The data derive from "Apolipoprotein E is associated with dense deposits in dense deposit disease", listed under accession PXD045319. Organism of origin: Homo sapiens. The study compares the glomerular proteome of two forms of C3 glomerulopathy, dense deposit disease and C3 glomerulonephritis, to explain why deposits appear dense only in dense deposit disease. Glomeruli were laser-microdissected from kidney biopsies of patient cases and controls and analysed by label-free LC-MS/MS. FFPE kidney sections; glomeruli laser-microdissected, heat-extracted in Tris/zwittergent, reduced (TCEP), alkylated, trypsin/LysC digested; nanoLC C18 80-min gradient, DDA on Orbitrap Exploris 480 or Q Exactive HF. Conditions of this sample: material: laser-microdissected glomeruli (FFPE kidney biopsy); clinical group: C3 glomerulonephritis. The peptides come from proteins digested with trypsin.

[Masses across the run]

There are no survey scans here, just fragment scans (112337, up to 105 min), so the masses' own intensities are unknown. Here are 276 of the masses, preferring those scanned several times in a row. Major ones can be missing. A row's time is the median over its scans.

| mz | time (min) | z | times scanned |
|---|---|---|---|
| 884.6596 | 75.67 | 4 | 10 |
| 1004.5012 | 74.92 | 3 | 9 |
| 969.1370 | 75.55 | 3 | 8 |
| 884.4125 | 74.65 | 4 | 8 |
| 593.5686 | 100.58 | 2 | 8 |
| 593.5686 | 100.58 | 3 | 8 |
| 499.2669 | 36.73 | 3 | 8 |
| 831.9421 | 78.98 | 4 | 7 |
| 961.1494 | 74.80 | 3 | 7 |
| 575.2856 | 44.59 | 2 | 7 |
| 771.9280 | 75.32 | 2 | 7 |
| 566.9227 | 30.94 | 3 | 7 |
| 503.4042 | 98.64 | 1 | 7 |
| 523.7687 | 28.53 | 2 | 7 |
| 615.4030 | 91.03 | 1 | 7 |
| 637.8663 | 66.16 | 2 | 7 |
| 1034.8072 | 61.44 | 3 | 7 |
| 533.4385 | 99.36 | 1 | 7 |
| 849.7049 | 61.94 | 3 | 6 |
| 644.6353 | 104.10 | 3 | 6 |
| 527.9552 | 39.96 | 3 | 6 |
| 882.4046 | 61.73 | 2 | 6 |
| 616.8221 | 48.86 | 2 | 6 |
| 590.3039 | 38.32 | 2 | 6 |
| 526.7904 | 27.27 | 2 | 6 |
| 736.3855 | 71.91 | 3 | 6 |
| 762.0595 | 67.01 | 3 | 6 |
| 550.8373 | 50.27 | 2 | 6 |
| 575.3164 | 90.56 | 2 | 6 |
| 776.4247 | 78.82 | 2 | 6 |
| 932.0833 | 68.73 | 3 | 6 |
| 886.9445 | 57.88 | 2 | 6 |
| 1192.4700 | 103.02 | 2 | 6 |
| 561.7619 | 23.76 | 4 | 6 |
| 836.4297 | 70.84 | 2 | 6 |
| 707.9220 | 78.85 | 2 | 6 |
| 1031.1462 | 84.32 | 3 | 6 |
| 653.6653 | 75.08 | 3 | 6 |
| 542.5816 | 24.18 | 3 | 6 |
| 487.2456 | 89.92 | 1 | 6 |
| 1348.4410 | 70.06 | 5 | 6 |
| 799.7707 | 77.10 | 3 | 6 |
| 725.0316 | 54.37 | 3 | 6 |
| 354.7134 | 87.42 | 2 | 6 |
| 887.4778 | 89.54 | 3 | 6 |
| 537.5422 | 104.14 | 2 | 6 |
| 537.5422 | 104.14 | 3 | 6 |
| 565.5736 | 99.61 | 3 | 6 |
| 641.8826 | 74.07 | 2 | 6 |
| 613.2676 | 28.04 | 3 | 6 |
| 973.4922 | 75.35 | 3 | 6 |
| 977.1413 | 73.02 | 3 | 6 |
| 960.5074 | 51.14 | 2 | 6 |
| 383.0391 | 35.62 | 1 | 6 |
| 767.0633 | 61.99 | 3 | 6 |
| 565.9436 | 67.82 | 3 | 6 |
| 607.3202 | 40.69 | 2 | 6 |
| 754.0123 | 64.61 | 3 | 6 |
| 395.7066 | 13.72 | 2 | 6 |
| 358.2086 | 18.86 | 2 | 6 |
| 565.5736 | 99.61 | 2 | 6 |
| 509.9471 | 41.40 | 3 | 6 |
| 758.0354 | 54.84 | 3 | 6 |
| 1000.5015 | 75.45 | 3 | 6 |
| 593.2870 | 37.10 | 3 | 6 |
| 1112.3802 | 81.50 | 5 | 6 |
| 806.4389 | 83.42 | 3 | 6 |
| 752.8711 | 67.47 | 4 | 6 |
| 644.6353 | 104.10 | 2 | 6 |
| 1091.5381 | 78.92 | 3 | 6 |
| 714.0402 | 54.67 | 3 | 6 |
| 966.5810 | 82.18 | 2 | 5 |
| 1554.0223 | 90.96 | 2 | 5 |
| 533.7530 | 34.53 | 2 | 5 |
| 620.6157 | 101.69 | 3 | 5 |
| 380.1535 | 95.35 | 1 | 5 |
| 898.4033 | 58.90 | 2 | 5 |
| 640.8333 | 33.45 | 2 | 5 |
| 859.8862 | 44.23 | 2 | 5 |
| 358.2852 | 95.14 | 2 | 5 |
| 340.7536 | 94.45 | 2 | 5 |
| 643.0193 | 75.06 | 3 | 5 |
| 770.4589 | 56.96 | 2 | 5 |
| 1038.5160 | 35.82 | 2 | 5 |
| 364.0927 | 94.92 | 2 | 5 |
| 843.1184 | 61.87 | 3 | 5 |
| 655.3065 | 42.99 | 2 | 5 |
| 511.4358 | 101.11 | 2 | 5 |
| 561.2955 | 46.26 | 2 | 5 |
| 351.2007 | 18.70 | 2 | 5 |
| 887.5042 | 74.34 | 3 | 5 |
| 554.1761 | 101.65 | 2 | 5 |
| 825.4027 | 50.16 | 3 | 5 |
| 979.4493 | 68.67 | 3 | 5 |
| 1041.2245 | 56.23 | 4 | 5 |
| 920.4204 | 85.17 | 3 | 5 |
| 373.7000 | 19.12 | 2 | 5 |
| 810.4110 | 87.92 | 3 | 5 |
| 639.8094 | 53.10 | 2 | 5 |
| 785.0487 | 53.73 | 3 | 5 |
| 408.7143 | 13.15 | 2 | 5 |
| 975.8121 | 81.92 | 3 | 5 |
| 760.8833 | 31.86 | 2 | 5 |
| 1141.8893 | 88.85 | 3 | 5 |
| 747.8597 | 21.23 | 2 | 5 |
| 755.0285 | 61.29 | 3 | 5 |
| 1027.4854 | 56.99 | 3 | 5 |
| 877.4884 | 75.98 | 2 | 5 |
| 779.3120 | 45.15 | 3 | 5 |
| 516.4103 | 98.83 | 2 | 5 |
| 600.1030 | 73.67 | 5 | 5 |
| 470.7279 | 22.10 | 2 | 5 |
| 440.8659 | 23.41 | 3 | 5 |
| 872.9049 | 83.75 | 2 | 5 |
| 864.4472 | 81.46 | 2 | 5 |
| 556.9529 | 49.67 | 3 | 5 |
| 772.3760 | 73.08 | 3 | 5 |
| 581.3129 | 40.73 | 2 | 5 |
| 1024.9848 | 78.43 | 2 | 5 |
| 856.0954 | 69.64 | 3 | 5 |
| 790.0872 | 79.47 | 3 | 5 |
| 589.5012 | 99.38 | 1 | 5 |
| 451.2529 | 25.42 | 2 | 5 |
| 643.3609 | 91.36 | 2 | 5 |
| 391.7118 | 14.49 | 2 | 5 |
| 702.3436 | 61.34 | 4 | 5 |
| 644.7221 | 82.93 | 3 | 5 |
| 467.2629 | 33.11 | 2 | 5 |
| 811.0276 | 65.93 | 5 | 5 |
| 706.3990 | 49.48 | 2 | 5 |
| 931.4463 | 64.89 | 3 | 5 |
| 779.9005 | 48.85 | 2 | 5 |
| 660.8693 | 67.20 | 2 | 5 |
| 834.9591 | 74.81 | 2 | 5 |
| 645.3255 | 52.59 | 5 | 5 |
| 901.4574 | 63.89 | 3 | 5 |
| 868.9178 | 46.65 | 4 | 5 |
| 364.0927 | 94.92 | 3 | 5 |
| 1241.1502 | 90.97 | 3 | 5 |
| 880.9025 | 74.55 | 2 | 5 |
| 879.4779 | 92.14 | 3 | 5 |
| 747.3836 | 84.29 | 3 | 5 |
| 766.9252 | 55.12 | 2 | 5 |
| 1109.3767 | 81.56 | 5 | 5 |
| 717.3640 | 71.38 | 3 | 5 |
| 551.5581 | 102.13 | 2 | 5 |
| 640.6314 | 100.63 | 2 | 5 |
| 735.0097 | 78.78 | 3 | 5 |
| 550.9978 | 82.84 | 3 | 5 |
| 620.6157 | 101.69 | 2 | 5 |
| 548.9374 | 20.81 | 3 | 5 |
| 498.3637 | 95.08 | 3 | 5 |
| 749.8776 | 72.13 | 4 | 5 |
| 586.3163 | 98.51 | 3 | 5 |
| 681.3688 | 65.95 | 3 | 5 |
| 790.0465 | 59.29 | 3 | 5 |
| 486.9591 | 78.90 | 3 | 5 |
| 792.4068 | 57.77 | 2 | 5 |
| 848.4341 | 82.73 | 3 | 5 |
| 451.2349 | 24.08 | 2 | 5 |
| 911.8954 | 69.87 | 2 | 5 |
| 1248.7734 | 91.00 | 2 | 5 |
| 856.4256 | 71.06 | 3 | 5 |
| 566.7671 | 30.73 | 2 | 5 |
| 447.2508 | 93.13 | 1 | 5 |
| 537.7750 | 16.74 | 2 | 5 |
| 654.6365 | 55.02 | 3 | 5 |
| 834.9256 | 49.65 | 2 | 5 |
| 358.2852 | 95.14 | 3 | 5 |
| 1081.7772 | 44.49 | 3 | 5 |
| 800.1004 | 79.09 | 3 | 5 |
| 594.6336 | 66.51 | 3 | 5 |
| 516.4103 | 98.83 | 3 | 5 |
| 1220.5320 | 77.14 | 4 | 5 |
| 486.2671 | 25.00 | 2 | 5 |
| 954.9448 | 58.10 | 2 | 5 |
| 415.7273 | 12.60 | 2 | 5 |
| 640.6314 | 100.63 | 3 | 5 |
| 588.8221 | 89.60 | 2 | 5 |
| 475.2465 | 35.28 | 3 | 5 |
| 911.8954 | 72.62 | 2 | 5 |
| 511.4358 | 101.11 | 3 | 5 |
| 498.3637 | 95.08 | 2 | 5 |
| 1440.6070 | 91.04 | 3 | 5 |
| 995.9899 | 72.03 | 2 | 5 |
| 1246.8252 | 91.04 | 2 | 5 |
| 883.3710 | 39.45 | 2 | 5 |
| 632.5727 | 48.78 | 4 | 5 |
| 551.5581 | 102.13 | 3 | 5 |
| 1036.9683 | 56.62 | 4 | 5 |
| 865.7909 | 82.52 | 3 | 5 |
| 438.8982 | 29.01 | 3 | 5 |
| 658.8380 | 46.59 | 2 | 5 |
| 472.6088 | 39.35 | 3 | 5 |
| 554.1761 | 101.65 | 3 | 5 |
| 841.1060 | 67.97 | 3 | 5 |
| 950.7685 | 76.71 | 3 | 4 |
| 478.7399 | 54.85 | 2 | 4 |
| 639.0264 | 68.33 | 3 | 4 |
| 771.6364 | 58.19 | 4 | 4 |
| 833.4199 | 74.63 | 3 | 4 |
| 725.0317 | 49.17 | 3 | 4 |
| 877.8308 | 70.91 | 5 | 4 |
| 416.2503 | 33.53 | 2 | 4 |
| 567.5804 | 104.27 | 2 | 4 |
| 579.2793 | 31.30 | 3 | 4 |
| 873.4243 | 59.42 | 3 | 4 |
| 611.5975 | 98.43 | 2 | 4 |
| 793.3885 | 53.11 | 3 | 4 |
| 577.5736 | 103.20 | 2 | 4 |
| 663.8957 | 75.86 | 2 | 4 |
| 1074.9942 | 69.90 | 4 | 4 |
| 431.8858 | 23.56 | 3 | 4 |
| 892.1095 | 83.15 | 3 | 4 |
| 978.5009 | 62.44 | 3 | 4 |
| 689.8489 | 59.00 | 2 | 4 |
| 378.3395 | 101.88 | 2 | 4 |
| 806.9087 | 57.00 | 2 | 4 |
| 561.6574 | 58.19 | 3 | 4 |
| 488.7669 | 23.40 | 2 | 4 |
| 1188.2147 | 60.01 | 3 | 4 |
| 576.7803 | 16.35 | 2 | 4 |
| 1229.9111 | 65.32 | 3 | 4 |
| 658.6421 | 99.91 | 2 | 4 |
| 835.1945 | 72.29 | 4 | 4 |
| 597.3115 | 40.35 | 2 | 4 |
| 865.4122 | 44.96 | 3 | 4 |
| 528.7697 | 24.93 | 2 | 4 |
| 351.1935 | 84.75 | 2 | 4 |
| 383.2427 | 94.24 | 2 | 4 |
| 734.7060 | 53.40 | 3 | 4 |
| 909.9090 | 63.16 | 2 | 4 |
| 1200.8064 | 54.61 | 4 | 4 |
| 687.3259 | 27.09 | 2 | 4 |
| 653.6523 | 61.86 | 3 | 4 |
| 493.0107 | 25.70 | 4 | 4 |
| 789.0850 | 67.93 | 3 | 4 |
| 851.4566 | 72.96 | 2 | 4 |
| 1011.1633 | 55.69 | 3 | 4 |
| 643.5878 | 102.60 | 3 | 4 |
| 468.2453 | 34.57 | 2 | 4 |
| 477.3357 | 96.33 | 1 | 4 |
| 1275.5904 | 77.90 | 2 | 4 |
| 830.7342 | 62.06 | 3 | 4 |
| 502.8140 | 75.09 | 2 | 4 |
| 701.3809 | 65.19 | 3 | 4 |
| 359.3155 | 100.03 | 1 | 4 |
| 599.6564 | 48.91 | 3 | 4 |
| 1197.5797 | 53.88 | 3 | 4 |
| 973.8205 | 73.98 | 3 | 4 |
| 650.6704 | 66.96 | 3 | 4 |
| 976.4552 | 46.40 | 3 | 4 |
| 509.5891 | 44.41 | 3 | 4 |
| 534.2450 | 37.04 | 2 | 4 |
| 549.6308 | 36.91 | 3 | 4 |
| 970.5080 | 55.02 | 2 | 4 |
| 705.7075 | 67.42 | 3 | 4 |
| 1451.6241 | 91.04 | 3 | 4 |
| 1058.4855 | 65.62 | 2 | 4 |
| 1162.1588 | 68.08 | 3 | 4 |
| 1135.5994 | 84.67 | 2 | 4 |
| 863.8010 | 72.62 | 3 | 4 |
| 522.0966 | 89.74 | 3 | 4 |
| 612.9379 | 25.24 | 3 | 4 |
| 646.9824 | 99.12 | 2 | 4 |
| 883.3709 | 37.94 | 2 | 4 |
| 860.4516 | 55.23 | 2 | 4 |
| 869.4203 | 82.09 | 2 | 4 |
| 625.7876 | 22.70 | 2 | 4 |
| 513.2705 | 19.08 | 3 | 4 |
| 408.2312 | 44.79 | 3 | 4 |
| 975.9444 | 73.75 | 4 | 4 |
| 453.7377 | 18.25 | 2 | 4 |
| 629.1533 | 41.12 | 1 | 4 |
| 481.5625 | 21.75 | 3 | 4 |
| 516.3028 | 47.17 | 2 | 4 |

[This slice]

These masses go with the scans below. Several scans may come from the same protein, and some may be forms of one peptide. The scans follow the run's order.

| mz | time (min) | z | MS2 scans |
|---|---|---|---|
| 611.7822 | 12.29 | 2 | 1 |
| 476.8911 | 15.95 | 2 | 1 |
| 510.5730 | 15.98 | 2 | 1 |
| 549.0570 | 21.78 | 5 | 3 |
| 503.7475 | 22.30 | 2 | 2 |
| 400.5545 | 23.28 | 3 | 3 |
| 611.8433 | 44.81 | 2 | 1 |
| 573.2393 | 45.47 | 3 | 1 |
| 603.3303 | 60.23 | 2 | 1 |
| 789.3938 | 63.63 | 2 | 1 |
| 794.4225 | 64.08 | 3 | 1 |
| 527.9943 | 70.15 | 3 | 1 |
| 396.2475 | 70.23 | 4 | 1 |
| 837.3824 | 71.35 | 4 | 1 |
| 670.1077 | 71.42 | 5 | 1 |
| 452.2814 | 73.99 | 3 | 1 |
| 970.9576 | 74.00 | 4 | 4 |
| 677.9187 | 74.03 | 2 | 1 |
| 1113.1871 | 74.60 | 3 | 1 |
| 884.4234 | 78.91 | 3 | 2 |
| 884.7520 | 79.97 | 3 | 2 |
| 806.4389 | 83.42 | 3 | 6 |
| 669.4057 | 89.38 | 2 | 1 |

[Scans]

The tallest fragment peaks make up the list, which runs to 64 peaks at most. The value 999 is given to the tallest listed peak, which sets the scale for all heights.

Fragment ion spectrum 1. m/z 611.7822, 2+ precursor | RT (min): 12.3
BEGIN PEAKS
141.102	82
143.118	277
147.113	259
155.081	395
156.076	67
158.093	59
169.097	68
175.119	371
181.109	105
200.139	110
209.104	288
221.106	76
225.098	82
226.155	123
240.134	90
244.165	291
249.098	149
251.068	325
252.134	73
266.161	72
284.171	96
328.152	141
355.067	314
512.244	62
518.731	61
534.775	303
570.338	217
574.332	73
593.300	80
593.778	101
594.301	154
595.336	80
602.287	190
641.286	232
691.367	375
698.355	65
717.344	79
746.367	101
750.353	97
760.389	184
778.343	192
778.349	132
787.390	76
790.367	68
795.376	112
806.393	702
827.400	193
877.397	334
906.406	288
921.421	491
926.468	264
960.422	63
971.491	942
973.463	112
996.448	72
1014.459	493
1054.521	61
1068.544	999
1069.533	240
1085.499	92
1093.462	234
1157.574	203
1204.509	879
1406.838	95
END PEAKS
Fragment assignments:
mz,ion
175.12,y1 +R
790.37,y7
877.40,y8 +S
1014.46,y9 +H
1085.50,y10 +A
209.10,b2 +HA
158.09,y1-NH3
996.45,y9-H2O
328.15,b3-H2O
181.11,a2
Likeliest peptide: HAHSQSAEAER 0.90
Further peaks fit a co-eluting peptide: EGDDDRTVC[+57.0215]R (2+, m/z 611.76): y5 691.37, y6 806.39, y7 921.42, y9 1093.46

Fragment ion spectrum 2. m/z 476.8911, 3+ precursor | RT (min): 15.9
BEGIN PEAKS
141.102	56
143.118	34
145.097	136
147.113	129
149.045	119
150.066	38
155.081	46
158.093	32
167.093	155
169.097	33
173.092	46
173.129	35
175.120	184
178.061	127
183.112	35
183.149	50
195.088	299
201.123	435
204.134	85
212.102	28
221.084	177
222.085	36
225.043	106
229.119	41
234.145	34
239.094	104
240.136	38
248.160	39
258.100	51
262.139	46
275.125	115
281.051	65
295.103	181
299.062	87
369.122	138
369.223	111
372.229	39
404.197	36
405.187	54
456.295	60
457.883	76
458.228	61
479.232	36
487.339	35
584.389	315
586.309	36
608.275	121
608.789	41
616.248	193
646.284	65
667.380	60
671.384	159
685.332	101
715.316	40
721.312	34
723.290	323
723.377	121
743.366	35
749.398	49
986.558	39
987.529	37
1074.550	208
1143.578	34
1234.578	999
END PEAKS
Fragment assignments:
mz,ion
175.12,y1 +R
671.38,y7
987.53,y9 +C[+57.0215]R
1074.55,y10 +S
1234.58,y11 +C[+57.0215]
457.88,y12+++ +H
195.09,b2 +GH
178.06,b3++ +C[+57.0215]
158.09,y1-NH3
608.79,y11-H2O++
167.09,a2
Likeliest peptide: GHC[+57.0215]SC[+57.0215]RPGVSGVR 0.35 / something else 0.65

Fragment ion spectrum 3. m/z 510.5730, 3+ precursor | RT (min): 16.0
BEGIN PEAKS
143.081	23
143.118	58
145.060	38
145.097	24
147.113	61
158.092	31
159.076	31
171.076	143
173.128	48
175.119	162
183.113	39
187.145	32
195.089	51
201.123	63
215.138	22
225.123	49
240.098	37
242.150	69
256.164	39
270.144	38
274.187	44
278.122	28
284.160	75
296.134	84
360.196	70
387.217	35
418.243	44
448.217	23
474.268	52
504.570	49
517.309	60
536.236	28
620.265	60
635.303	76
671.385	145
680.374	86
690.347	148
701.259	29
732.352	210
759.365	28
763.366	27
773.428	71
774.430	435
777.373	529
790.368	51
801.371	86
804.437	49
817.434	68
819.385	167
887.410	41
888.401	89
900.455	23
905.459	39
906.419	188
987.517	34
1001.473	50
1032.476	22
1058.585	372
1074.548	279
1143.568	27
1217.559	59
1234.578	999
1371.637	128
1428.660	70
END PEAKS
Fragment assignments:
mz,ion
175.12,y1 +R
274.19,y2 +V
418.24,y4 +SG
517.31,y5 +V
671.39,y7 +PG
987.52,y9 +C[+57.0215]R
1074.55,y10 +S
1234.58,y11 +C[+57.0215]
1371.64,y12 +H
1428.66,y13 +G
159.08,b2 +TG
296.13,b3 +H
158.09,y1-NH3
1217.56,y11-NH3
278.12,b3-H2O
504.57,p-H2O+++
Likeliest peptide: TGHC[+57.0215]SC[+57.0215]RPGVSGVR 0.99

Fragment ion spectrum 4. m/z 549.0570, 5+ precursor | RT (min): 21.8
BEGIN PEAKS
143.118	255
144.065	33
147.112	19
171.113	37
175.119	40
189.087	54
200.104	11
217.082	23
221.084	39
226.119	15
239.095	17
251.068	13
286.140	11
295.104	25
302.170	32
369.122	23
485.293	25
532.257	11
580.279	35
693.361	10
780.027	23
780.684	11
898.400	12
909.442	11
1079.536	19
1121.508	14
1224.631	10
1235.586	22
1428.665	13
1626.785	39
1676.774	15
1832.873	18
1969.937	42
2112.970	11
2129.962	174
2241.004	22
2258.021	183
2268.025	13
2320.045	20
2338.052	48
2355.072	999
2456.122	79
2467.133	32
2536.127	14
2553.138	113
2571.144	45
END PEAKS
Fragment assignments:
mz,ion
175.12,y1 +R
1428.67,y13
1676.77,y15 +FT
1832.87,y16 +R
1969.94,y17 +H
2129.96,y18 +C[+57.0215]
2258.02,y19 +Q
2355.07,y20 +P
2456.12,y21 +T
2571.14,y22 +D
171.11,b2 +GI
286.14,b3 +D
2241.00,y19-NH3
2338.05,y20-NH3
2553.14,y22-H2O
143.12,a2
189.09,int(DT-CO)
217.08,int(DT)
226.12,int(PQ)
Likeliest peptide: GIDTPQC[+57.0215]HRFTGHC[+57.0215]SC[+57.0215]RPGVSGVR 0.90

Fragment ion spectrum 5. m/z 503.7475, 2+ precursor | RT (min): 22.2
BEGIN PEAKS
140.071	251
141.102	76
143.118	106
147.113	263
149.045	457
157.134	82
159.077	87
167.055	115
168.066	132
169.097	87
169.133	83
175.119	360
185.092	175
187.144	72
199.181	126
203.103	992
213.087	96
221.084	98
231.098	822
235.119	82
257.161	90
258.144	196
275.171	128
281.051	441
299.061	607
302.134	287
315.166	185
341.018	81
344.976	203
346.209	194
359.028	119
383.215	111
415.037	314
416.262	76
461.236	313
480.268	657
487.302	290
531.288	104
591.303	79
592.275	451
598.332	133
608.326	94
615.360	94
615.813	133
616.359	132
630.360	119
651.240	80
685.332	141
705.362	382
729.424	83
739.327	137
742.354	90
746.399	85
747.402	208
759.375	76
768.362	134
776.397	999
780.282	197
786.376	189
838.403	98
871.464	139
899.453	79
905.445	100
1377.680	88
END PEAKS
Fragment assignments:
mz,ion
147.11,y1 +K
275.17,y2 +Q
346.21,y3 +A
461.24,y4 +D
592.28,y5 +M
705.36,y6 +L
776.40,y7 +A
905.45,y8 +E
231.10,b2 +TE
302.13,b3 +A
257.16,y2-H2O
258.14,y2-NH3
759.38,y7-NH3
213.09,b2-H2O
203.10,a2
Likeliest peptide: TEALMDAQK 0.99

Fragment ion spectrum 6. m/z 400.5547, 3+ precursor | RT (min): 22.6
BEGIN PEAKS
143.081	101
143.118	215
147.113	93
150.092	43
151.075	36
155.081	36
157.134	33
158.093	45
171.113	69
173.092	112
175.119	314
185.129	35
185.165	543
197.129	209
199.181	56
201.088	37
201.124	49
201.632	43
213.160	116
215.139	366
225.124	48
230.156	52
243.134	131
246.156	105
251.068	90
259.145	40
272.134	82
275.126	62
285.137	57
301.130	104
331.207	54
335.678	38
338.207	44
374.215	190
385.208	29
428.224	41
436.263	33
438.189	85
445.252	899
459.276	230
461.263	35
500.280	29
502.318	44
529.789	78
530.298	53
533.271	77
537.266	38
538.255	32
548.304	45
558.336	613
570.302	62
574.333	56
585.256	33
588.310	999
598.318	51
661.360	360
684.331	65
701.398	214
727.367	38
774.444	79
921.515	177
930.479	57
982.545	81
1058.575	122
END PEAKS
Fragment assignments:
mz,ion
175.12,y1 +R
201.63,y3++ +AR
259.15,y4++ +D
436.26,y7++ +LLQ
500.28,y8++ +Q
201.09,b2 +AE
158.09,y1-NH3
982.55,y8-NH3
173.09,a2
Likeliest peptide: AEQLLQDARR 0.90
Further peaks fit a co-eluting peptide: AAVYHHFISDGVRK (4+, m/z 400.72): b2 143.08, y1 147.11, y5 574.33, y6 661.36, y7 774.44, y8 921.52, y9 1058.58

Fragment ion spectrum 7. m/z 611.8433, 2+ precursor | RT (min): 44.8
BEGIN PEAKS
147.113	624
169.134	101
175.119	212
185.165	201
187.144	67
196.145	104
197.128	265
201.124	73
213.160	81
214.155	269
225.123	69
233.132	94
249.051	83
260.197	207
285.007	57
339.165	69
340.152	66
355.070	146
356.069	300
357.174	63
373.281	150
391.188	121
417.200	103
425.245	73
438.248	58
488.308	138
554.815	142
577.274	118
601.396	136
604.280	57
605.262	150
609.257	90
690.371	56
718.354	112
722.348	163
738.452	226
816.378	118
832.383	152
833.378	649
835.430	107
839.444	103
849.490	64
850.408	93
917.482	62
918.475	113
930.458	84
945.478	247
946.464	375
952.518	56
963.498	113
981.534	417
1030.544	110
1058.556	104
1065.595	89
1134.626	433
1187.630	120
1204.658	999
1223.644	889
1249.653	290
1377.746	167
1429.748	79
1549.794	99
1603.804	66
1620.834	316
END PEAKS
Fragment assignments:
mz,ion
147.11,y1 +K
260.20,y2 +L
373.28,y3 +L
488.31,y4 +D
601.40,y5 +L
738.45,y6 +H
981.53,y8 +DQ
357.17,b3 +QLD
850.41,b7
963.50,b8 +L
849.49,y7-NH3
425.25,y7-NH3++
225.12,b2-NH3
339.17,b3-H2O
340.15,b3-NH3
604.28,b5-H2O
605.26,b5-NH3
718.35,b6-NH3
832.38,b7-H2O
833.38,b7-NH3
417.20,b7-NH3++
945.48,b8-H2O
946.46,b8-NH3
1058.56,b9-H2O
214.16,a2
Likeliest peptide: QLDQHLDLLK 0.99

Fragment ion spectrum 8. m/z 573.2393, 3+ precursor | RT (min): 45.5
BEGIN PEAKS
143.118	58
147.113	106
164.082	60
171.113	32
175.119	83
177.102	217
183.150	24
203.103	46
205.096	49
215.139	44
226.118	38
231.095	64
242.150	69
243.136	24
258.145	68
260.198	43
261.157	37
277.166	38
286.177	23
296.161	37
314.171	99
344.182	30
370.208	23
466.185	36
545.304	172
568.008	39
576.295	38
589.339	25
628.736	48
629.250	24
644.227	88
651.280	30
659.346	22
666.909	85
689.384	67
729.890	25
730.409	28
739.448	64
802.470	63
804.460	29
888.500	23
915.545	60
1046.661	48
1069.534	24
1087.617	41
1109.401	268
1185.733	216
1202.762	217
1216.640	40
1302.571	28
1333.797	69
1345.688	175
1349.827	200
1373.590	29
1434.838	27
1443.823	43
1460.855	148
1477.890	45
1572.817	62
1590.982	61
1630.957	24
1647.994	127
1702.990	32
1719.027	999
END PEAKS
Fragment assignments:
mz,ion
644.23,y5
1109.40,y9
628.74,y10++ +F
205.10,b2 +GF
177.10,a2
Likeliest peptide: GFSGIFPAC[+57.0215]HPC[+57.0215]HAC[+57.0215] 0.55 / something else 0.45

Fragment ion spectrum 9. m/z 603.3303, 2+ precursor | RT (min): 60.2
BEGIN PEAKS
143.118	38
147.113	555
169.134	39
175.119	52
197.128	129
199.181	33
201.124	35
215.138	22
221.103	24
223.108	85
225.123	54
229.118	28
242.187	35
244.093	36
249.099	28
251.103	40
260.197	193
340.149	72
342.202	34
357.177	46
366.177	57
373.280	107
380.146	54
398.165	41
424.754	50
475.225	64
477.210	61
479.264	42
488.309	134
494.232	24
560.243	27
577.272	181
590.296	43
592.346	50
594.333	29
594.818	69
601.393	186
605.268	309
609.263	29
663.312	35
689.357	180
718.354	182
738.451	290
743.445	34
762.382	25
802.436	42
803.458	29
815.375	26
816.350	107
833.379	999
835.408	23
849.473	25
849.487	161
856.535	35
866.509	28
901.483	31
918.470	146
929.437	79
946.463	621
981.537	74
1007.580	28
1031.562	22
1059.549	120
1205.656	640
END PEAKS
Against scan 7, this peptide measures about 17.03 Da lighter. Shared peaks include scan 7's y1, y2, y3, y4, y5, y6 and y8. Moved by the same mass: scan 7's b3 to 340.15, b7 to 833.38, b8 to 946.46.
Fragment assignments:
mz,ion
147.11,y1 +K
260.20,y2 +L
373.28,y3 +L
488.31,y4 +D
601.39,y5 +L
738.45,y6 +H
866.51,y7 +Q
981.54,y8 +D
225.12,b2 +[-17.0265]-QL
340.15,b3 +D
605.27,b5 +QH
718.35,b6 +L
833.38,b7 +D
946.46,b8 +L
1059.55,b9 +L
242.19,y2-H2O
849.49,y7-NH3
424.75,y7-H2O++
815.38,b7-H2O
816.35,b7-NH3
929.44,b8-NH3
197.13,a2
577.27,a5
918.47,a8
594.82,p-NH3++
1205.66,p
201.12,int(LD-CO)
229.12,int(LD)
244.09,int(DQ)
342.20,int(LDL)
357.18,int(LDQ)
366.18,int(HLD)
479.26,int(HLDL)
494.23,int(LDQH)
Likeliest peptide: [-17.0265]-QLDQHLDLLK 0.99

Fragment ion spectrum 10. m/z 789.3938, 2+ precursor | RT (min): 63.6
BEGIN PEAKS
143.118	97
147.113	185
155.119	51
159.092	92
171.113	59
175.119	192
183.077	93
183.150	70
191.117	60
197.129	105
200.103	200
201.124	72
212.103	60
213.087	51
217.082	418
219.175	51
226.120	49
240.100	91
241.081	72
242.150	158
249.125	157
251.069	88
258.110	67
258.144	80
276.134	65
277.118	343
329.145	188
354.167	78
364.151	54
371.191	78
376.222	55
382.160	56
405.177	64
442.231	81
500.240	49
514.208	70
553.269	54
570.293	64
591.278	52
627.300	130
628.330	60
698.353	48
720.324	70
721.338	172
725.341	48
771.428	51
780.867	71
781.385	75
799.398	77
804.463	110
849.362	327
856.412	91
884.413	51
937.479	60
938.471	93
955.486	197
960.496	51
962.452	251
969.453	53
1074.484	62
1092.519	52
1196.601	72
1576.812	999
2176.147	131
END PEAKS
Fragment assignments:
mz,ion
382.16,y3 +FES
200.10,b2 +AQ
329.15,b3 +E
442.23,b4 +L
570.29,b5 +Q
698.35,b6 +Q
799.40,b7 +T
856.41,b8 +G
955.49,b9 +V
217.08,y2-H2O
364.15,y3-H2O
183.08,b2-NH3
553.27,b5-NH3
781.39,b7-H2O
937.48,b9-H2O
938.47,b9-NH3
780.87,p-NH3++
242.15,int(LGA)
258.14,int(TGV)
276.13,int(GAF)
371.19,int(QEL)
405.18,int(GAFE)
Likeliest peptide: AQELQQTGVLGAFES 0.99

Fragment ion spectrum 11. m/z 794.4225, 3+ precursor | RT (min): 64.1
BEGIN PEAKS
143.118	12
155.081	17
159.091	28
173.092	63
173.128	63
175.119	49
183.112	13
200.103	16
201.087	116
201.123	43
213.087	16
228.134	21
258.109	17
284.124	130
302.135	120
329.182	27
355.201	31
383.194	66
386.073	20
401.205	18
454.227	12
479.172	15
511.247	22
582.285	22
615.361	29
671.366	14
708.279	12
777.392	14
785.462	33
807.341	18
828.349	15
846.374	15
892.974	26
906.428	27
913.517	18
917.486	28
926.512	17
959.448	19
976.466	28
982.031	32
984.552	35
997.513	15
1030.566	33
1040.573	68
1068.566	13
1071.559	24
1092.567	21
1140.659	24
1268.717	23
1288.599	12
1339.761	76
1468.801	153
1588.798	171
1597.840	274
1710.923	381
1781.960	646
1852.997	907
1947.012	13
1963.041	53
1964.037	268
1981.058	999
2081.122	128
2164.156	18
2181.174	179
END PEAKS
Fragment assignments:
mz,ion
175.12,y1 +R
615.36,y6
785.46,y8 +GI
913.52,y9 +Q
984.55,y10 +A
1140.66,y11 +R
1268.72,y12 +Q
1339.76,y13 +A
1468.80,y14 +E
1597.84,y15 +E
1710.92,y16 +L
1781.96,y17 +A
1853.00,y18 +A
1981.06,y19 +Q
1040.57,y20++ +V
2181.17,y21 +T
201.09,b2 +AE
302.14,b3 +T
401.21,b4 +V
1963.04,y19-H2O
1964.04,y19-NH3
982.03,y19-H2O++
2164.16,y21-NH3
284.12,b3-H2O
383.19,b4-H2O
511.25,b5-H2O
582.29,b6-H2O
173.09,a2
173.13,int(TV-CO)
183.11,int(TV-H2O)
200.10,int(QA)
201.12,int(TV)
228.13,int(VQ)
329.18,int(TVQ)
Likeliest peptide: AETVQAALEEAQRAQGIAQGAIR 0.99

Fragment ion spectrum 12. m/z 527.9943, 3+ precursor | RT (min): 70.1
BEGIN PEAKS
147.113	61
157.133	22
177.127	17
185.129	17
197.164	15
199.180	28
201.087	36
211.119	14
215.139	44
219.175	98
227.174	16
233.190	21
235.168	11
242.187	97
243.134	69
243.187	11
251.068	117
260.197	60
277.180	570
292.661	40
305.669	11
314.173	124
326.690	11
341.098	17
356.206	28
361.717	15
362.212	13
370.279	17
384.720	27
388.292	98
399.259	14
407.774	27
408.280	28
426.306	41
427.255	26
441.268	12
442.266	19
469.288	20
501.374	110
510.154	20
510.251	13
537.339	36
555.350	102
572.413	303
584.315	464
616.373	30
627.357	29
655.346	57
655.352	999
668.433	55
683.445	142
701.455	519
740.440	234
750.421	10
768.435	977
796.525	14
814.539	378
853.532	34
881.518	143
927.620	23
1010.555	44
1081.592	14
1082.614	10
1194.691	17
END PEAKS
Fragment assignments:
mz,ion
147.11,y1 +K
260.20,y2 +L
388.29,y3 +K
501.37,y4 +L
572.41,y5 +A
701.46,y6 +E
814.54,y7 +L
407.77,y7++
927.62,y8 +L
356.21,b3 +ARQ
469.29,b4 +L
584.32,b5 +D
292.66,b5++
655.35,b6 +A
768.44,b7 +L
384.72,b7++
881.52,b8 +L
441.27,b8++
1010.56,b9 +E
1081.59,b10 +A
1194.69,b11 +L
242.19,y2-H2O
370.28,y3-H2O
683.45,y6-H2O
796.53,y7-H2O
399.26,y7-NH3++
211.12,b2-NH3
750.42,b7-H2O
627.36,a6
740.44,a7
157.13,int(AL-CO)
185.13,int(AL)
199.18,int(LL-CO)
201.09,int(EA)
215.14,int(LE-CO)
227.17,int(LL)
243.13,int(LE)
314.17,int(LEA)
426.31,int(ALKL)
427.26,int(ALLE)
442.27,int(EALK)
Likeliest peptide: ARQLDALLEALKLK 0.99

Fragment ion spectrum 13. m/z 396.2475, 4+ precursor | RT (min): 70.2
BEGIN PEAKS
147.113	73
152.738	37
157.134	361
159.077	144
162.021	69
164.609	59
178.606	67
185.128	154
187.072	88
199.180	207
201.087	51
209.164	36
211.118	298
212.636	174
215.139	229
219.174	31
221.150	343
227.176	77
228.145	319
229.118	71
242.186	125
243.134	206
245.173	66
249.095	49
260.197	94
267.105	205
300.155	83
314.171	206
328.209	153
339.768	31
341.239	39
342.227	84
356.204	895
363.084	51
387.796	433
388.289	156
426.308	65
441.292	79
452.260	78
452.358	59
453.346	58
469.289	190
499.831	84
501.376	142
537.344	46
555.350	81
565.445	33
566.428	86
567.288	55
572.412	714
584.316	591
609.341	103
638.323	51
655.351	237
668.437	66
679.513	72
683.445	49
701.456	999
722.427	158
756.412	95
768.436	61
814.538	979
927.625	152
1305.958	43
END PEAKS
Same neutral mass as scan 12, in a different charge state and at about the same time. Shared peaks include that scan's y1, y2, y3, y4, y5, y6, y7 and y8.
Fragment assignments:
mz,ion
147.11,y1 +K
260.20,y2 +L
388.29,y3 +K
501.38,y4 +L
572.41,y5 +A
701.46,y6 +E
814.54,y7 +L
927.63,y8 +L
499.83,y9++ +A
228.15,b2 +AR
356.20,b3 +Q
178.61,b3++
469.29,b4 +L
584.32,b5 +D
655.35,b6 +A
768.44,b7 +L
242.19,y2-H2O
683.45,y6-H2O
342.23,y6-H2O++
211.12,b2-NH3
452.26,b4-NH3
567.29,b5-NH3
638.32,b6-NH3
328.21,a3
441.29,a4
157.13,int(AL-CO)
159.08,int(DA-CO)
185.13,int(AL)
187.07,int(DA)
199.18,int(LL-CO)
201.09,int(EA)
215.14,int(LE-CO)
227.18,int(LL)
229.12,int(LD)
243.13,int(LE)
300.16,int(LDA)
314.17,int(LEA)
426.31,int(ALKL)
Likeliest peptide: ARQLDALLEALKLK 0.99

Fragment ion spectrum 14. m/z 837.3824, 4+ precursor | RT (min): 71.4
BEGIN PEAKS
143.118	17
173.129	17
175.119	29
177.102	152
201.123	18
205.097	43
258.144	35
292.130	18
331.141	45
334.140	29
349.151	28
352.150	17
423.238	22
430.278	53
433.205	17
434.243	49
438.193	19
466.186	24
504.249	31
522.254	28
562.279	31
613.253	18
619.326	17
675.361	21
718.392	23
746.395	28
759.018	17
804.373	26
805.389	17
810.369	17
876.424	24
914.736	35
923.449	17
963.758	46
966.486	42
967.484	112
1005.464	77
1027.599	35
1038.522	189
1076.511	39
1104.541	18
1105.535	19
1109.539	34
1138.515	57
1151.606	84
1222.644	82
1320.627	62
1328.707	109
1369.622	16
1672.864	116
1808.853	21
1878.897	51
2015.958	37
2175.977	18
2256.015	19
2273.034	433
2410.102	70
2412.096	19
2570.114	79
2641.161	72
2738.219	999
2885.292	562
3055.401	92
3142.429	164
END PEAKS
Fragment assignments:
mz,ion
175.12,y1 +R
430.28,y4 +LAA
1027.60,y9
1328.71,y11 +WD
1878.90,y16
2015.96,y17 +H
2175.98,y18 +C[+57.0215]
2273.03,y19 +P
2410.10,y20 +H
2570.11,y21 +C[+57.0215]
2641.16,y22 +A
2738.22,y23 +P
1369.62,y23++
2885.29,y24 +F
3055.40,y26 +GI
3142.43,y27 +S
205.10,b2 +GF
292.13,b3 +S
349.15,b4 +G
2256.02,y19-NH3
331.14,b4-H2O
177.10,a2
258.14,int(SGI)
466.19,int(PAC[+57.0215]H)
Likeliest peptide: GFSGIFPAC[+57.0215]HPC[+57.0215]HAC[+57.0215]FGDWDRVVQDLAAR 0.99
Further peaks fit a co-eluting peptide: SYTVAIAGYALAQMGR (2+, m/z 836.43): b3 352.15, b5 522.25, y5 562.28, y6 675.36, y7 746.40, y9 966.49

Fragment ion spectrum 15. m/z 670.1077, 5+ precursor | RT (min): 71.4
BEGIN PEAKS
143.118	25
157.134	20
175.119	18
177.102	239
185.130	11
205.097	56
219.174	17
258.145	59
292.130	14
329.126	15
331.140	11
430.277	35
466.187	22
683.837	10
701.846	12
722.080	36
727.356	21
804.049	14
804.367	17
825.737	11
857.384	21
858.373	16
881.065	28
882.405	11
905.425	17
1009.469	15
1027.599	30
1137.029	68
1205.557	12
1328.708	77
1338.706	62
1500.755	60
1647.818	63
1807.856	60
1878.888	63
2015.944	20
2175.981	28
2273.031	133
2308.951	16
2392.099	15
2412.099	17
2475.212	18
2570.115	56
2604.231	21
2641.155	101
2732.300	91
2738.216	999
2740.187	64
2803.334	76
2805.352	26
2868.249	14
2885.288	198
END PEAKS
Same neutral mass as scan 14, in a different charge state and at about the same time. Recurring here: scan 14's y16, y17, y18, y19, y21, y22, y23 and y24.
Fragment assignments:
mz,ion
175.12,y1 +R
430.28,y4 +LAA
1027.60,y9
1328.71,y11 +WD
1500.76,y13 +GD
1647.82,y14 +F
1807.86,y15 +C[+57.0215]
1878.89,y16 +A
2015.94,y17 +H
2175.98,y18 +C[+57.0215]
2273.03,y19 +P
1137.03,y19++
1205.56,y20++ +H
2570.12,y21 +C[+57.0215]
857.38,y21+++
2641.16,y22 +A
881.07,y22+++
2738.22,y23 +P
2885.29,y24 +F
205.10,b2 +GF
292.13,b3 +S
2392.10,y20-H2O
2868.25,y24-NH3
331.14,b4-H2O
177.10,a2
157.13,int(LA-CO)
185.13,int(LA)
258.15,int(SGI)
329.13,int(PAC[+57.0215])
466.19,int(PAC[+57.0215]H)
Likeliest peptide: GFSGIFPAC[+57.0215]HPC[+57.0215]HAC[+57.0215]FGDWDRVVQDLAAR 0.99

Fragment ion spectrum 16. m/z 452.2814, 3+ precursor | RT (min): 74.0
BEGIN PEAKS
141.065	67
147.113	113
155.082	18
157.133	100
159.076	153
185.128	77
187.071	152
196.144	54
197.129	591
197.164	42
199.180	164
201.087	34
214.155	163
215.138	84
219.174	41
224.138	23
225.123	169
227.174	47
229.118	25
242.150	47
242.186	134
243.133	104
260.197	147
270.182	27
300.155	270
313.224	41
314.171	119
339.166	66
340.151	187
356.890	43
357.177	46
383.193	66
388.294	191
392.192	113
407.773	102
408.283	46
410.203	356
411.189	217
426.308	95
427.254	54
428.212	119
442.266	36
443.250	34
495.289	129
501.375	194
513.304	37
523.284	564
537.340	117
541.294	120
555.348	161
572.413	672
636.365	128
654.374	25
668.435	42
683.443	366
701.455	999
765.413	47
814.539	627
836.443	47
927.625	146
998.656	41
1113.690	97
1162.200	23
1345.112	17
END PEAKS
Relative to scan 13, this peptide measures about 227.14 Da lighter. Recurring here: scan 13's y1, y2, y3, y4, y5, y6, y7 and y8. Shifted by that mass: scan 13's b4 to 242.15 (b2 here), b5 to 357.18 (b3 here), b6 to 428.21 (b4 here), b7 to 541.29 (b5 here).
Fragment assignments:
mz,ion
147.11,y1 +K
260.20,y2 +L
388.29,y3 +K
501.38,y4 +L
572.41,y5 +A
701.46,y6 +E
814.54,y7 +L
407.77,y7++
927.63,y8 +L
998.66,y9 +A
1113.69,y10 +D
242.15,b2 +QL
357.18,b3 +D
428.21,b4 +A
541.29,b5 +L
654.37,b6 +L
242.19,y2-H2O
683.44,y6-H2O
224.14,b2-H2O
225.12,b2-NH3
339.17,b3-H2O
340.15,b3-NH3
410.20,b4-H2O
411.19,b4-NH3
523.28,b5-H2O
636.37,b6-H2O
765.41,b7-H2O
836.44,b8-H2O
214.16,a2
513.30,a5
157.13,int(AL-CO)
159.08,int(DA-CO)
185.13,int(AL)
187.07,int(DA)
199.18,int(LL-CO)
201.09,int(EA)
215.14,int(LE-CO)
227.17,int(LL)
229.12,int(LD)
243.13,int(LE)
300.16,int(LDA)
313.22,int(ALK)
314.17,int(LEA)
426.31,int(ALKL)
427.25,int(ALLE)
442.27,int(EALK)
Likeliest peptide: QLDALLEALKLK 0.99

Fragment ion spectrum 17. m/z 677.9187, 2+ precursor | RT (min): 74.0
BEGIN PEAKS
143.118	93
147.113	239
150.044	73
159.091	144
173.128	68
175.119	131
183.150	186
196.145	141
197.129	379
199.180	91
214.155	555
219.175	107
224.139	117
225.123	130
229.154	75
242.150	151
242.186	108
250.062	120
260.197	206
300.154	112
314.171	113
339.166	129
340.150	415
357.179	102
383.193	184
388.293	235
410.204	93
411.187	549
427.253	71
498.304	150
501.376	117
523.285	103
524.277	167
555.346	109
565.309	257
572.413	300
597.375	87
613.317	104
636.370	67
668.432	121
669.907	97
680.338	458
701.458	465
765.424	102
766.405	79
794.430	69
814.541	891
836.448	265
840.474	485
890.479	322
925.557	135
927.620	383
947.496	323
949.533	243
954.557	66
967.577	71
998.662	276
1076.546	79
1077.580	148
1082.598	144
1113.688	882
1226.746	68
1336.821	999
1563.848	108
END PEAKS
Same neutral mass as scan 16, at another charge and at about the same time. Recurring here: scan 16's y3, y4, y5, y6, y7, y8, y9 and y10.
Fragment assignments:
mz,ion
147.11,y1 +K
260.20,y2 +L
388.29,y3 +K
501.38,y4 +L
572.41,y5 +A
701.46,y6 +E
814.54,y7 +L
927.62,y8 +L
998.66,y9 +A
1113.69,y10 +D
242.15,b2 +QL
357.18,b3 +D
242.19,y2-H2O
224.14,b2-H2O
225.12,b2-NH3
339.17,b3-H2O
340.15,b3-NH3
410.20,b4-H2O
411.19,b4-NH3
523.29,b5-H2O
524.28,b5-NH3
636.37,b6-H2O
766.41,b7-NH3
836.45,b8-H2O
949.53,b9-H2O
214.16,a2
300.15,int(LDA)
314.17,int(LEA)
427.25,int(ALLE)
Likeliest peptide: QLDALLEALKLK 0.99
Further peaks fit a co-eluting peptide: LIRDVWGIEGPIDAAFTR (3+, m/z 677.03): y1 175.12, b4 498.30, y5 565.31, b5 597.38, y6 680.34, b7 840.47, y8 890.48, y9 947.50, b9 1082.60

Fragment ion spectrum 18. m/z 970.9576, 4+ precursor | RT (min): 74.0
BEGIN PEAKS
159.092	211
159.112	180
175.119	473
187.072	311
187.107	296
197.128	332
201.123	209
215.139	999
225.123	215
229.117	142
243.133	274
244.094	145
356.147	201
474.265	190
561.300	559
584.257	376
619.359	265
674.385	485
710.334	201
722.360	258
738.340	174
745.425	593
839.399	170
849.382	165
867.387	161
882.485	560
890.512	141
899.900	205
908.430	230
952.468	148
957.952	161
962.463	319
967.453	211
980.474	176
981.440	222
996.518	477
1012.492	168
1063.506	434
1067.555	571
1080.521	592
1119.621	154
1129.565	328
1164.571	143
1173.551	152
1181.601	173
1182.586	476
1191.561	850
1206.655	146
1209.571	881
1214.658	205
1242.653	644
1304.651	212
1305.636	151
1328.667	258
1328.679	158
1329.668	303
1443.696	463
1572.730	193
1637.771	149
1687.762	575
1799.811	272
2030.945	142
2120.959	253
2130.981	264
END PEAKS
Fragment assignments:
mz,ion
175.12,y1 +R
474.27,y4 +GLE
561.30,y5 +S
674.39,y6 +L
745.43,y7 +A
882.49,y8 +H
996.52,y9 +N
1067.56,y10 +A
1181.60,y11 +N
1328.67,y12 +F
1443.70,y13 +N[+0.9840]
722.36,y13++
1572.73,y14 +E
1687.76,y15 +D
908.43,y16++ +Q
957.95,y17++ +V
2130.98,y19 +TD
243.13,b2 +EI
867.39,b8
980.47,b9 +L
1209.57,b11 +TQ
1637.77,b15
1164.57,y11-NH3
899.90,y16-NH3++
225.12,b2-H2O
849.38,b8-H2O
962.46,b9-H2O
1063.51,b10-H2O
1191.56,b11-H2O
1304.65,b12-H2O
1305.64,b12-NH3
215.14,a2
952.47,a9
187.07,int(GE)
201.12,int(LS)
229.12,int(DL)
244.09,int(QD)
1329.67,y12 isotope
Likeliest peptide: EIGEATEHLTQLEADLTDVQDEN[+0.9840]FNANHALSGLER 0.60 / EIGEATEHLTQLEADLTDVQDENFN[+0.9840]ANHALSGLER 0.35
Localization is not certain.

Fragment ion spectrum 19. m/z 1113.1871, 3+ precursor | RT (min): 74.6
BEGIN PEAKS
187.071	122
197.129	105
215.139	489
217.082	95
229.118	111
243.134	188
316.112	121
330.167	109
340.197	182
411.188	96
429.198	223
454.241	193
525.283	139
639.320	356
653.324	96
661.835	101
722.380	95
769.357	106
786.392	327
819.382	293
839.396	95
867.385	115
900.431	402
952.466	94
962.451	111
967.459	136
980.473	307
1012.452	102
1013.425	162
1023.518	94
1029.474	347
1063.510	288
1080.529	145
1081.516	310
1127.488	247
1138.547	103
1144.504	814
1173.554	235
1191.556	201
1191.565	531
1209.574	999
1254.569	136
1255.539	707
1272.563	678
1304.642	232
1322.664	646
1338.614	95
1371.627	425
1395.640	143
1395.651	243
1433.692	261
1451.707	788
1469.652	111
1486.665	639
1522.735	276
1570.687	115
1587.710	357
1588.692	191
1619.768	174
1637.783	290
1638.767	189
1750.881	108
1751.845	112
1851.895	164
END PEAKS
Fragment assignments:
mz,ion
340.20,y3 +HAL
454.24,y4 +N
525.28,y5 +A
639.32,y6 +N
786.39,y7 +F
900.43,y8 +N
1029.47,y9 +E
1144.50,y10 +D
1272.56,y11 +Q
1371.63,y12 +V
1486.67,y13 +D
1587.71,y14 +T
243.13,b2 +EI
429.20,b4 +GE
867.39,b8
980.47,b9 +L
1081.52,b10 +T
1209.57,b11 +Q
1322.66,b12 +L
661.84,b12++
1451.71,b13 +E
1522.74,b14 +A
1637.78,b15 +D
819.38,b15++
1851.90,b17 +LT
769.36,y7-NH3
1012.45,y9-NH3
1127.49,y10-NH3
1254.57,y11-H2O
1255.54,y11-NH3
1469.65,y13-NH3
1570.69,y14-NH3
411.19,b4-H2O
962.45,b9-H2O
1063.51,b10-H2O
1191.57,b11-H2O
653.32,b12-NH3++
1433.69,b13-H2O
1619.77,b15-H2O
215.14,a2
839.40,a8
187.07,int(GE)
217.08,int(TD)
229.12,int(DL)
316.11,int(EAD)
330.17,int(DLT)
Likeliest peptide: EIGEATEHLTQLEADLTDVQDENFNANHAL 0.99

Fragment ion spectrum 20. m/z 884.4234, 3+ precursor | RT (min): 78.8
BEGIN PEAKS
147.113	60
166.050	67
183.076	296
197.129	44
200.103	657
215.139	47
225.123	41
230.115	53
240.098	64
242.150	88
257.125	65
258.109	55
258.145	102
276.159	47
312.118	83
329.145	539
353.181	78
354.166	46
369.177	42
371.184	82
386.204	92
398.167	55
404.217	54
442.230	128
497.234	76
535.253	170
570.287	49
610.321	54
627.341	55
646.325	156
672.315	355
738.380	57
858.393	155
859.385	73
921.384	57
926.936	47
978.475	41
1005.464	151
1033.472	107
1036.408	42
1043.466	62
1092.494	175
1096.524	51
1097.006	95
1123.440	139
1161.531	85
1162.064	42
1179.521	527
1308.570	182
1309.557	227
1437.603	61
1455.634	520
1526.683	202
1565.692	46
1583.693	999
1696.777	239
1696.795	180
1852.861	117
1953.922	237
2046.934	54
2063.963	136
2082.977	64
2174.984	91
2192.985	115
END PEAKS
Against scan 10, this peptide measures about 1073.48 Da heavier. Shared peaks include that scan's b2, b3, b4 and b5. Moved by the same mass: that scan's y3 to 1455.63 (y11 here).
Fragment assignments:
mz,ion
147.11,y1 +K
276.16,y2 +E
404.22,y3 +Q
535.25,y4 +M
672.32,y5 +H
858.39,y6 +W
1005.46,y7 +F
1092.49,y8 +S
1179.52,y9 +S
1308.57,y10 +E
1455.63,y11 +F
1526.68,y12 +A
1583.69,y13 +G
1696.78,y14 +L
1852.86,y16 +GV
926.94,y16++
1953.92,y17 +T
1162.06,y20++ +LQQ
200.10,b2 +AQ
329.15,b3 +E
442.23,b4 +L
570.29,b5 +Q
258.15,y2-H2O
386.20,y3-H2O
1565.69,y13-H2O
2063.96,y18-H2O
2192.99,y19-NH3
1096.52,y19-H2O++
1097.01,y19-NH3++
183.08,b2-NH3
312.12,b3-NH3
230.12,int(QT)
240.10,int(QE-H2O)
242.15,int(LQ)
257.13,int(QQ)
258.11,int(QE)
Likeliest peptide: AQELQQTGVLGAFESSFWHMQEK 0.99
Further peaks fit a co-eluting peptide: C[+57.0215]PINC[+57.0215]LLGDFGPWSDC[+57.0215]DPC[+57.0215]IEK (3+, m/z 885.05): y5 646.33, y7 921.38, y8 1036.41, b9 1043.47, y9 1123.44

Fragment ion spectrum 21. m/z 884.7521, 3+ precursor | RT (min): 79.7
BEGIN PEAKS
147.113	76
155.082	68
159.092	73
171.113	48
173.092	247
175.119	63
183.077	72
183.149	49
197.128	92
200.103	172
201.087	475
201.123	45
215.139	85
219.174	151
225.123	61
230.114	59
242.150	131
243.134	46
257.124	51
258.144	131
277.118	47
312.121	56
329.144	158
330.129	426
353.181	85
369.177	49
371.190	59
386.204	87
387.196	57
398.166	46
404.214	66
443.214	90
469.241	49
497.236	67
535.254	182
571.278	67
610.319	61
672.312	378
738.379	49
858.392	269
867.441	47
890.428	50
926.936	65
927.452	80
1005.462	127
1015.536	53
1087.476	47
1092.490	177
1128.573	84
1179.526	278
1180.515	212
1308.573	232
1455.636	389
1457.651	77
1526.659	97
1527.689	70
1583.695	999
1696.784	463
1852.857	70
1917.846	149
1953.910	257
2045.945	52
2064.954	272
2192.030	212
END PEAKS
Relative to scan 20, this peptide measures about 0.99 Da heavier. The peaks in common include scan 20's y10, y11, y12, y13, y14, y16, y16++ and y17. Shifted by that mass: scan 20's b2 to 201.09, b3 to 330.13, b4 to 443.21, b5 to 571.28.
Fragment assignments:
mz,ion
147.11,y1 +K
404.21,y3 +QE
535.25,y4 +M
672.31,y5 +H
858.39,y6 +W
1005.46,y7 +F
1092.49,y8 +S
1179.53,y9 +S
1308.57,y10 +E
1455.64,y11 +F
1526.66,y12 +A
1583.70,y13 +G
1696.78,y14 +L
1852.86,y16 +GV
926.94,y16++
1953.91,y17 +T
201.09,b2 +AQ[+0.9840]
330.13,b3 +E
443.21,b4 +L
571.28,b5 +Q
258.14,y2-H2O
386.20,y3-H2O
2064.95,y18-NH3
2192.03,y19-H2O
183.08,b2-H2O
312.12,b3-H2O
173.09,a2
171.11,int(LG)
215.14,int(EL-CO)
225.12,int(EL-H2O)
230.11,int(QT)
242.15,int(LQ)
243.13,int(EL)
257.12,int(QQ)
277.12,int(FE)
353.18,int(ELQ-H2O)
371.19,int(ELQ)
159.09,immonium W
Likeliest peptide: AQ[+0.9840]ELQQTGVLGAFESSFWHMQEK 0.90

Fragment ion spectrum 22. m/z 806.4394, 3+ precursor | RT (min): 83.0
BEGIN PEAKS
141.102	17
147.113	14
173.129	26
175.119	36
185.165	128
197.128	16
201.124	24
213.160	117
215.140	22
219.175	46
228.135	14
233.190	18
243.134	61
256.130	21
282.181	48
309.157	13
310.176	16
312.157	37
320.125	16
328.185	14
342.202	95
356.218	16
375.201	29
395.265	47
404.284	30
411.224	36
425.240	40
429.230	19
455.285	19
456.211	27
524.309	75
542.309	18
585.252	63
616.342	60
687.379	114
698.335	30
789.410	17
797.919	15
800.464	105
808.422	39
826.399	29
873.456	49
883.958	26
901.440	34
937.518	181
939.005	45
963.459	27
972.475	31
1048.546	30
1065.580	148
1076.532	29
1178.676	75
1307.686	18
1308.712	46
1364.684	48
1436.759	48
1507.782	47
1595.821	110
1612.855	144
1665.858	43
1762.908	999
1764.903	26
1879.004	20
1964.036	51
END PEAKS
Fragment assignments:
mz,ion
175.12,y1 +R
375.20,y3 +AE
616.34,y6 +GAI
687.38,y7 +A
800.46,y8 +L
937.52,y9 +H
1065.58,y10 +Q
1178.68,y11 +I
1307.69,y12 +Q[+0.9840]
1436.76,y13 +E
1507.78,y14 +A
797.92,y15++ +S
1665.86,y16 +A
1762.91,y17 +P
213.16,b2 +VL
342.20,b3 +E
455.29,b4 +L
542.31,b5 +S
1048.55,y10-NH3
789.41,y15-NH3++
873.46,y17-NH3++
524.31,b5-H2O
185.17,a2
173.13,int(LS-CO)
201.12,int(LS)
215.14,int(LE-CO)
243.13,int(LE)
256.13,int(PAS)
282.18,int(IPA)
356.22,int(LEL)
456.21,int(PASAE)
585.25,int(PASAEQ[+0.9840])
Likeliest peptide: VLELSIPASAEQ[+0.9840]IQHLAGAIAER 0.98

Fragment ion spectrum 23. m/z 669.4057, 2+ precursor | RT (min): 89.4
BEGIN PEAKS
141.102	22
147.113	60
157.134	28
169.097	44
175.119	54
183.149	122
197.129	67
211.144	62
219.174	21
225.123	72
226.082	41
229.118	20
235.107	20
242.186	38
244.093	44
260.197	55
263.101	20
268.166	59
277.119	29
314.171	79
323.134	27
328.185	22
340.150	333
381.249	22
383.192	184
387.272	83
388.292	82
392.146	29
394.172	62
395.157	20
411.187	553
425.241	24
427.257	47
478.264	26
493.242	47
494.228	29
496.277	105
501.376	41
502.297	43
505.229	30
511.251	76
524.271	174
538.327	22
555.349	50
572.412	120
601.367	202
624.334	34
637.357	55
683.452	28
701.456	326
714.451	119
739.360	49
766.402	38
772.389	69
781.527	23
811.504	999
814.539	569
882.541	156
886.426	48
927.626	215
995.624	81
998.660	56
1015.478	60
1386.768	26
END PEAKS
Against scan 16, this peptide measures about 17.03 Da lighter. Shared peaks include scan 16's y2, y3, y4, y5, y6, y7, y8 and y9. Shifted by that mass: that scan's b2 to 225.12, b3 to 340.15, b4 to 411.19, b5 to 524.27, b6 to 637.36.
Fragment assignments:
mz,ion
147.11,y1 +K
260.20,y2 +L
388.29,y3 +K
501.38,y4 +L
572.41,y5 +A
701.46,y6 +E
814.54,y7 +L
927.63,y8 +L
998.66,y9 +A
225.12,b2 +[-17.0265]-QL
340.15,b3 +D
411.19,b4 +A
524.27,b5 +L
637.36,b6 +L
766.40,b7 +E
242.19,y2-H2O
683.45,y6-H2O
197.13,a2
383.19,a4
496.28,a5
229.12,int(LD)
314.17,int(LEA)
427.26,int(ALLE)
Likeliest peptide: [-17.0265]-QLDALLEALKLK 0.99

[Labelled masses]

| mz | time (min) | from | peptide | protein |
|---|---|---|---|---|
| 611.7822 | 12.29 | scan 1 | HAHSQSAEAER | LAMB2 |
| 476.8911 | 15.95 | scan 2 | GHC[+57.0215]SC[+57.0215]RPGVSGVR (only a guess) | LAMB2, if the peptide is right |
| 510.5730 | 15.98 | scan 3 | TGHC[+57.0215]SC[+57.0215]RPGVSGVR | LAMB2 |
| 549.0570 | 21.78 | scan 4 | GIDTPQC[+57.0215]HRFTGHC[+57.0215]SC[+57.0215]RPGVSGVR | LAMB2 |
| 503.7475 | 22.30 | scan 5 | TEALMDAQK | LAMB2 |
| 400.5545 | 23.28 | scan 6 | AEQLLQDARR | LAMB2 |
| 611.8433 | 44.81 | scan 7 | QLDQHLDLLK | LAMB2 |
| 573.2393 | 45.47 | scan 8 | GFSGIFPAC[+57.0215]HPC[+57.0215]HAC[+57.0215] (uncertain) | LAMB2, if the peptide is right |
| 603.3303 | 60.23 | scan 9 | [-17.0265]-QLDQHLDLLK | LAMB2 |
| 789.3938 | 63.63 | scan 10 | AQELQQTGVLGAFES | LAMB2 |
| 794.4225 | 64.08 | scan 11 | AETVQAALEEAQRAQGIAQGAIR | LAMB2 |
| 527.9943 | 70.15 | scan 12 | ARQLDALLEALKLK | LAMB2 |
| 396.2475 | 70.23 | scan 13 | ARQLDALLEALKLK | LAMB2 |
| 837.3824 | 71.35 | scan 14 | GFSGIFPAC[+57.0215]HPC[+57.0215]HAC[+57.0215]FGDWDRVVQDLAAR | LAMB2 |
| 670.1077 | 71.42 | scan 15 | GFSGIFPAC[+57.0215]HPC[+57.0215]HAC[+57.0215]FGDWDRVVQDLAAR | LAMB2 |
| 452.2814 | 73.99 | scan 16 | QLDALLEALKLK | LAMB2 |
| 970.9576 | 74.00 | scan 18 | EIGEATEHLTQLEADLTDVQDEN[+0.9840]FNANHALSGLER (site uncertain) | LAMB2 |
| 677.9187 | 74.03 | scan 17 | QLDALLEALKLK | LAMB2 |
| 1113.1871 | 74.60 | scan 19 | EIGEATEHLTQLEADLTDVQDENFNANHAL | LAMB2 |
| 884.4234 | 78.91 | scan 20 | AQELQQTGVLGAFESSFWHMQEK | LAMB2 |
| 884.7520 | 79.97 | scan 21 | AQ[+0.9840]ELQQTGVLGAFESSFWHMQEK | LAMB2 |
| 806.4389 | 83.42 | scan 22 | VLELSIPASAEQ[+0.9840]IQHLAGAIAER | LAMB2 |
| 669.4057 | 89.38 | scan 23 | [-17.0265]-QLDALLEALKLK | LAMB2 |

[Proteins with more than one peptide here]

- Scans 1, 3, 4, 5, 6, 7, 9, 10, 11, 12, 13, 14, 15, 16, 17, 18, 19, 20, 21, 22 and 23: 15 peptides of Laminin subunit beta-2 (LAMB2, P55268). These scans cover residues 1149-1172, 1179-1207, 1215-1237, 1268-1302, 1313-1322, 1335-1345, 1368-1376, 1540-1562, 1583-1592, 1604-1626 and 1660-1673 of its 1798 residues. Scans 2 and 8 may belong here too.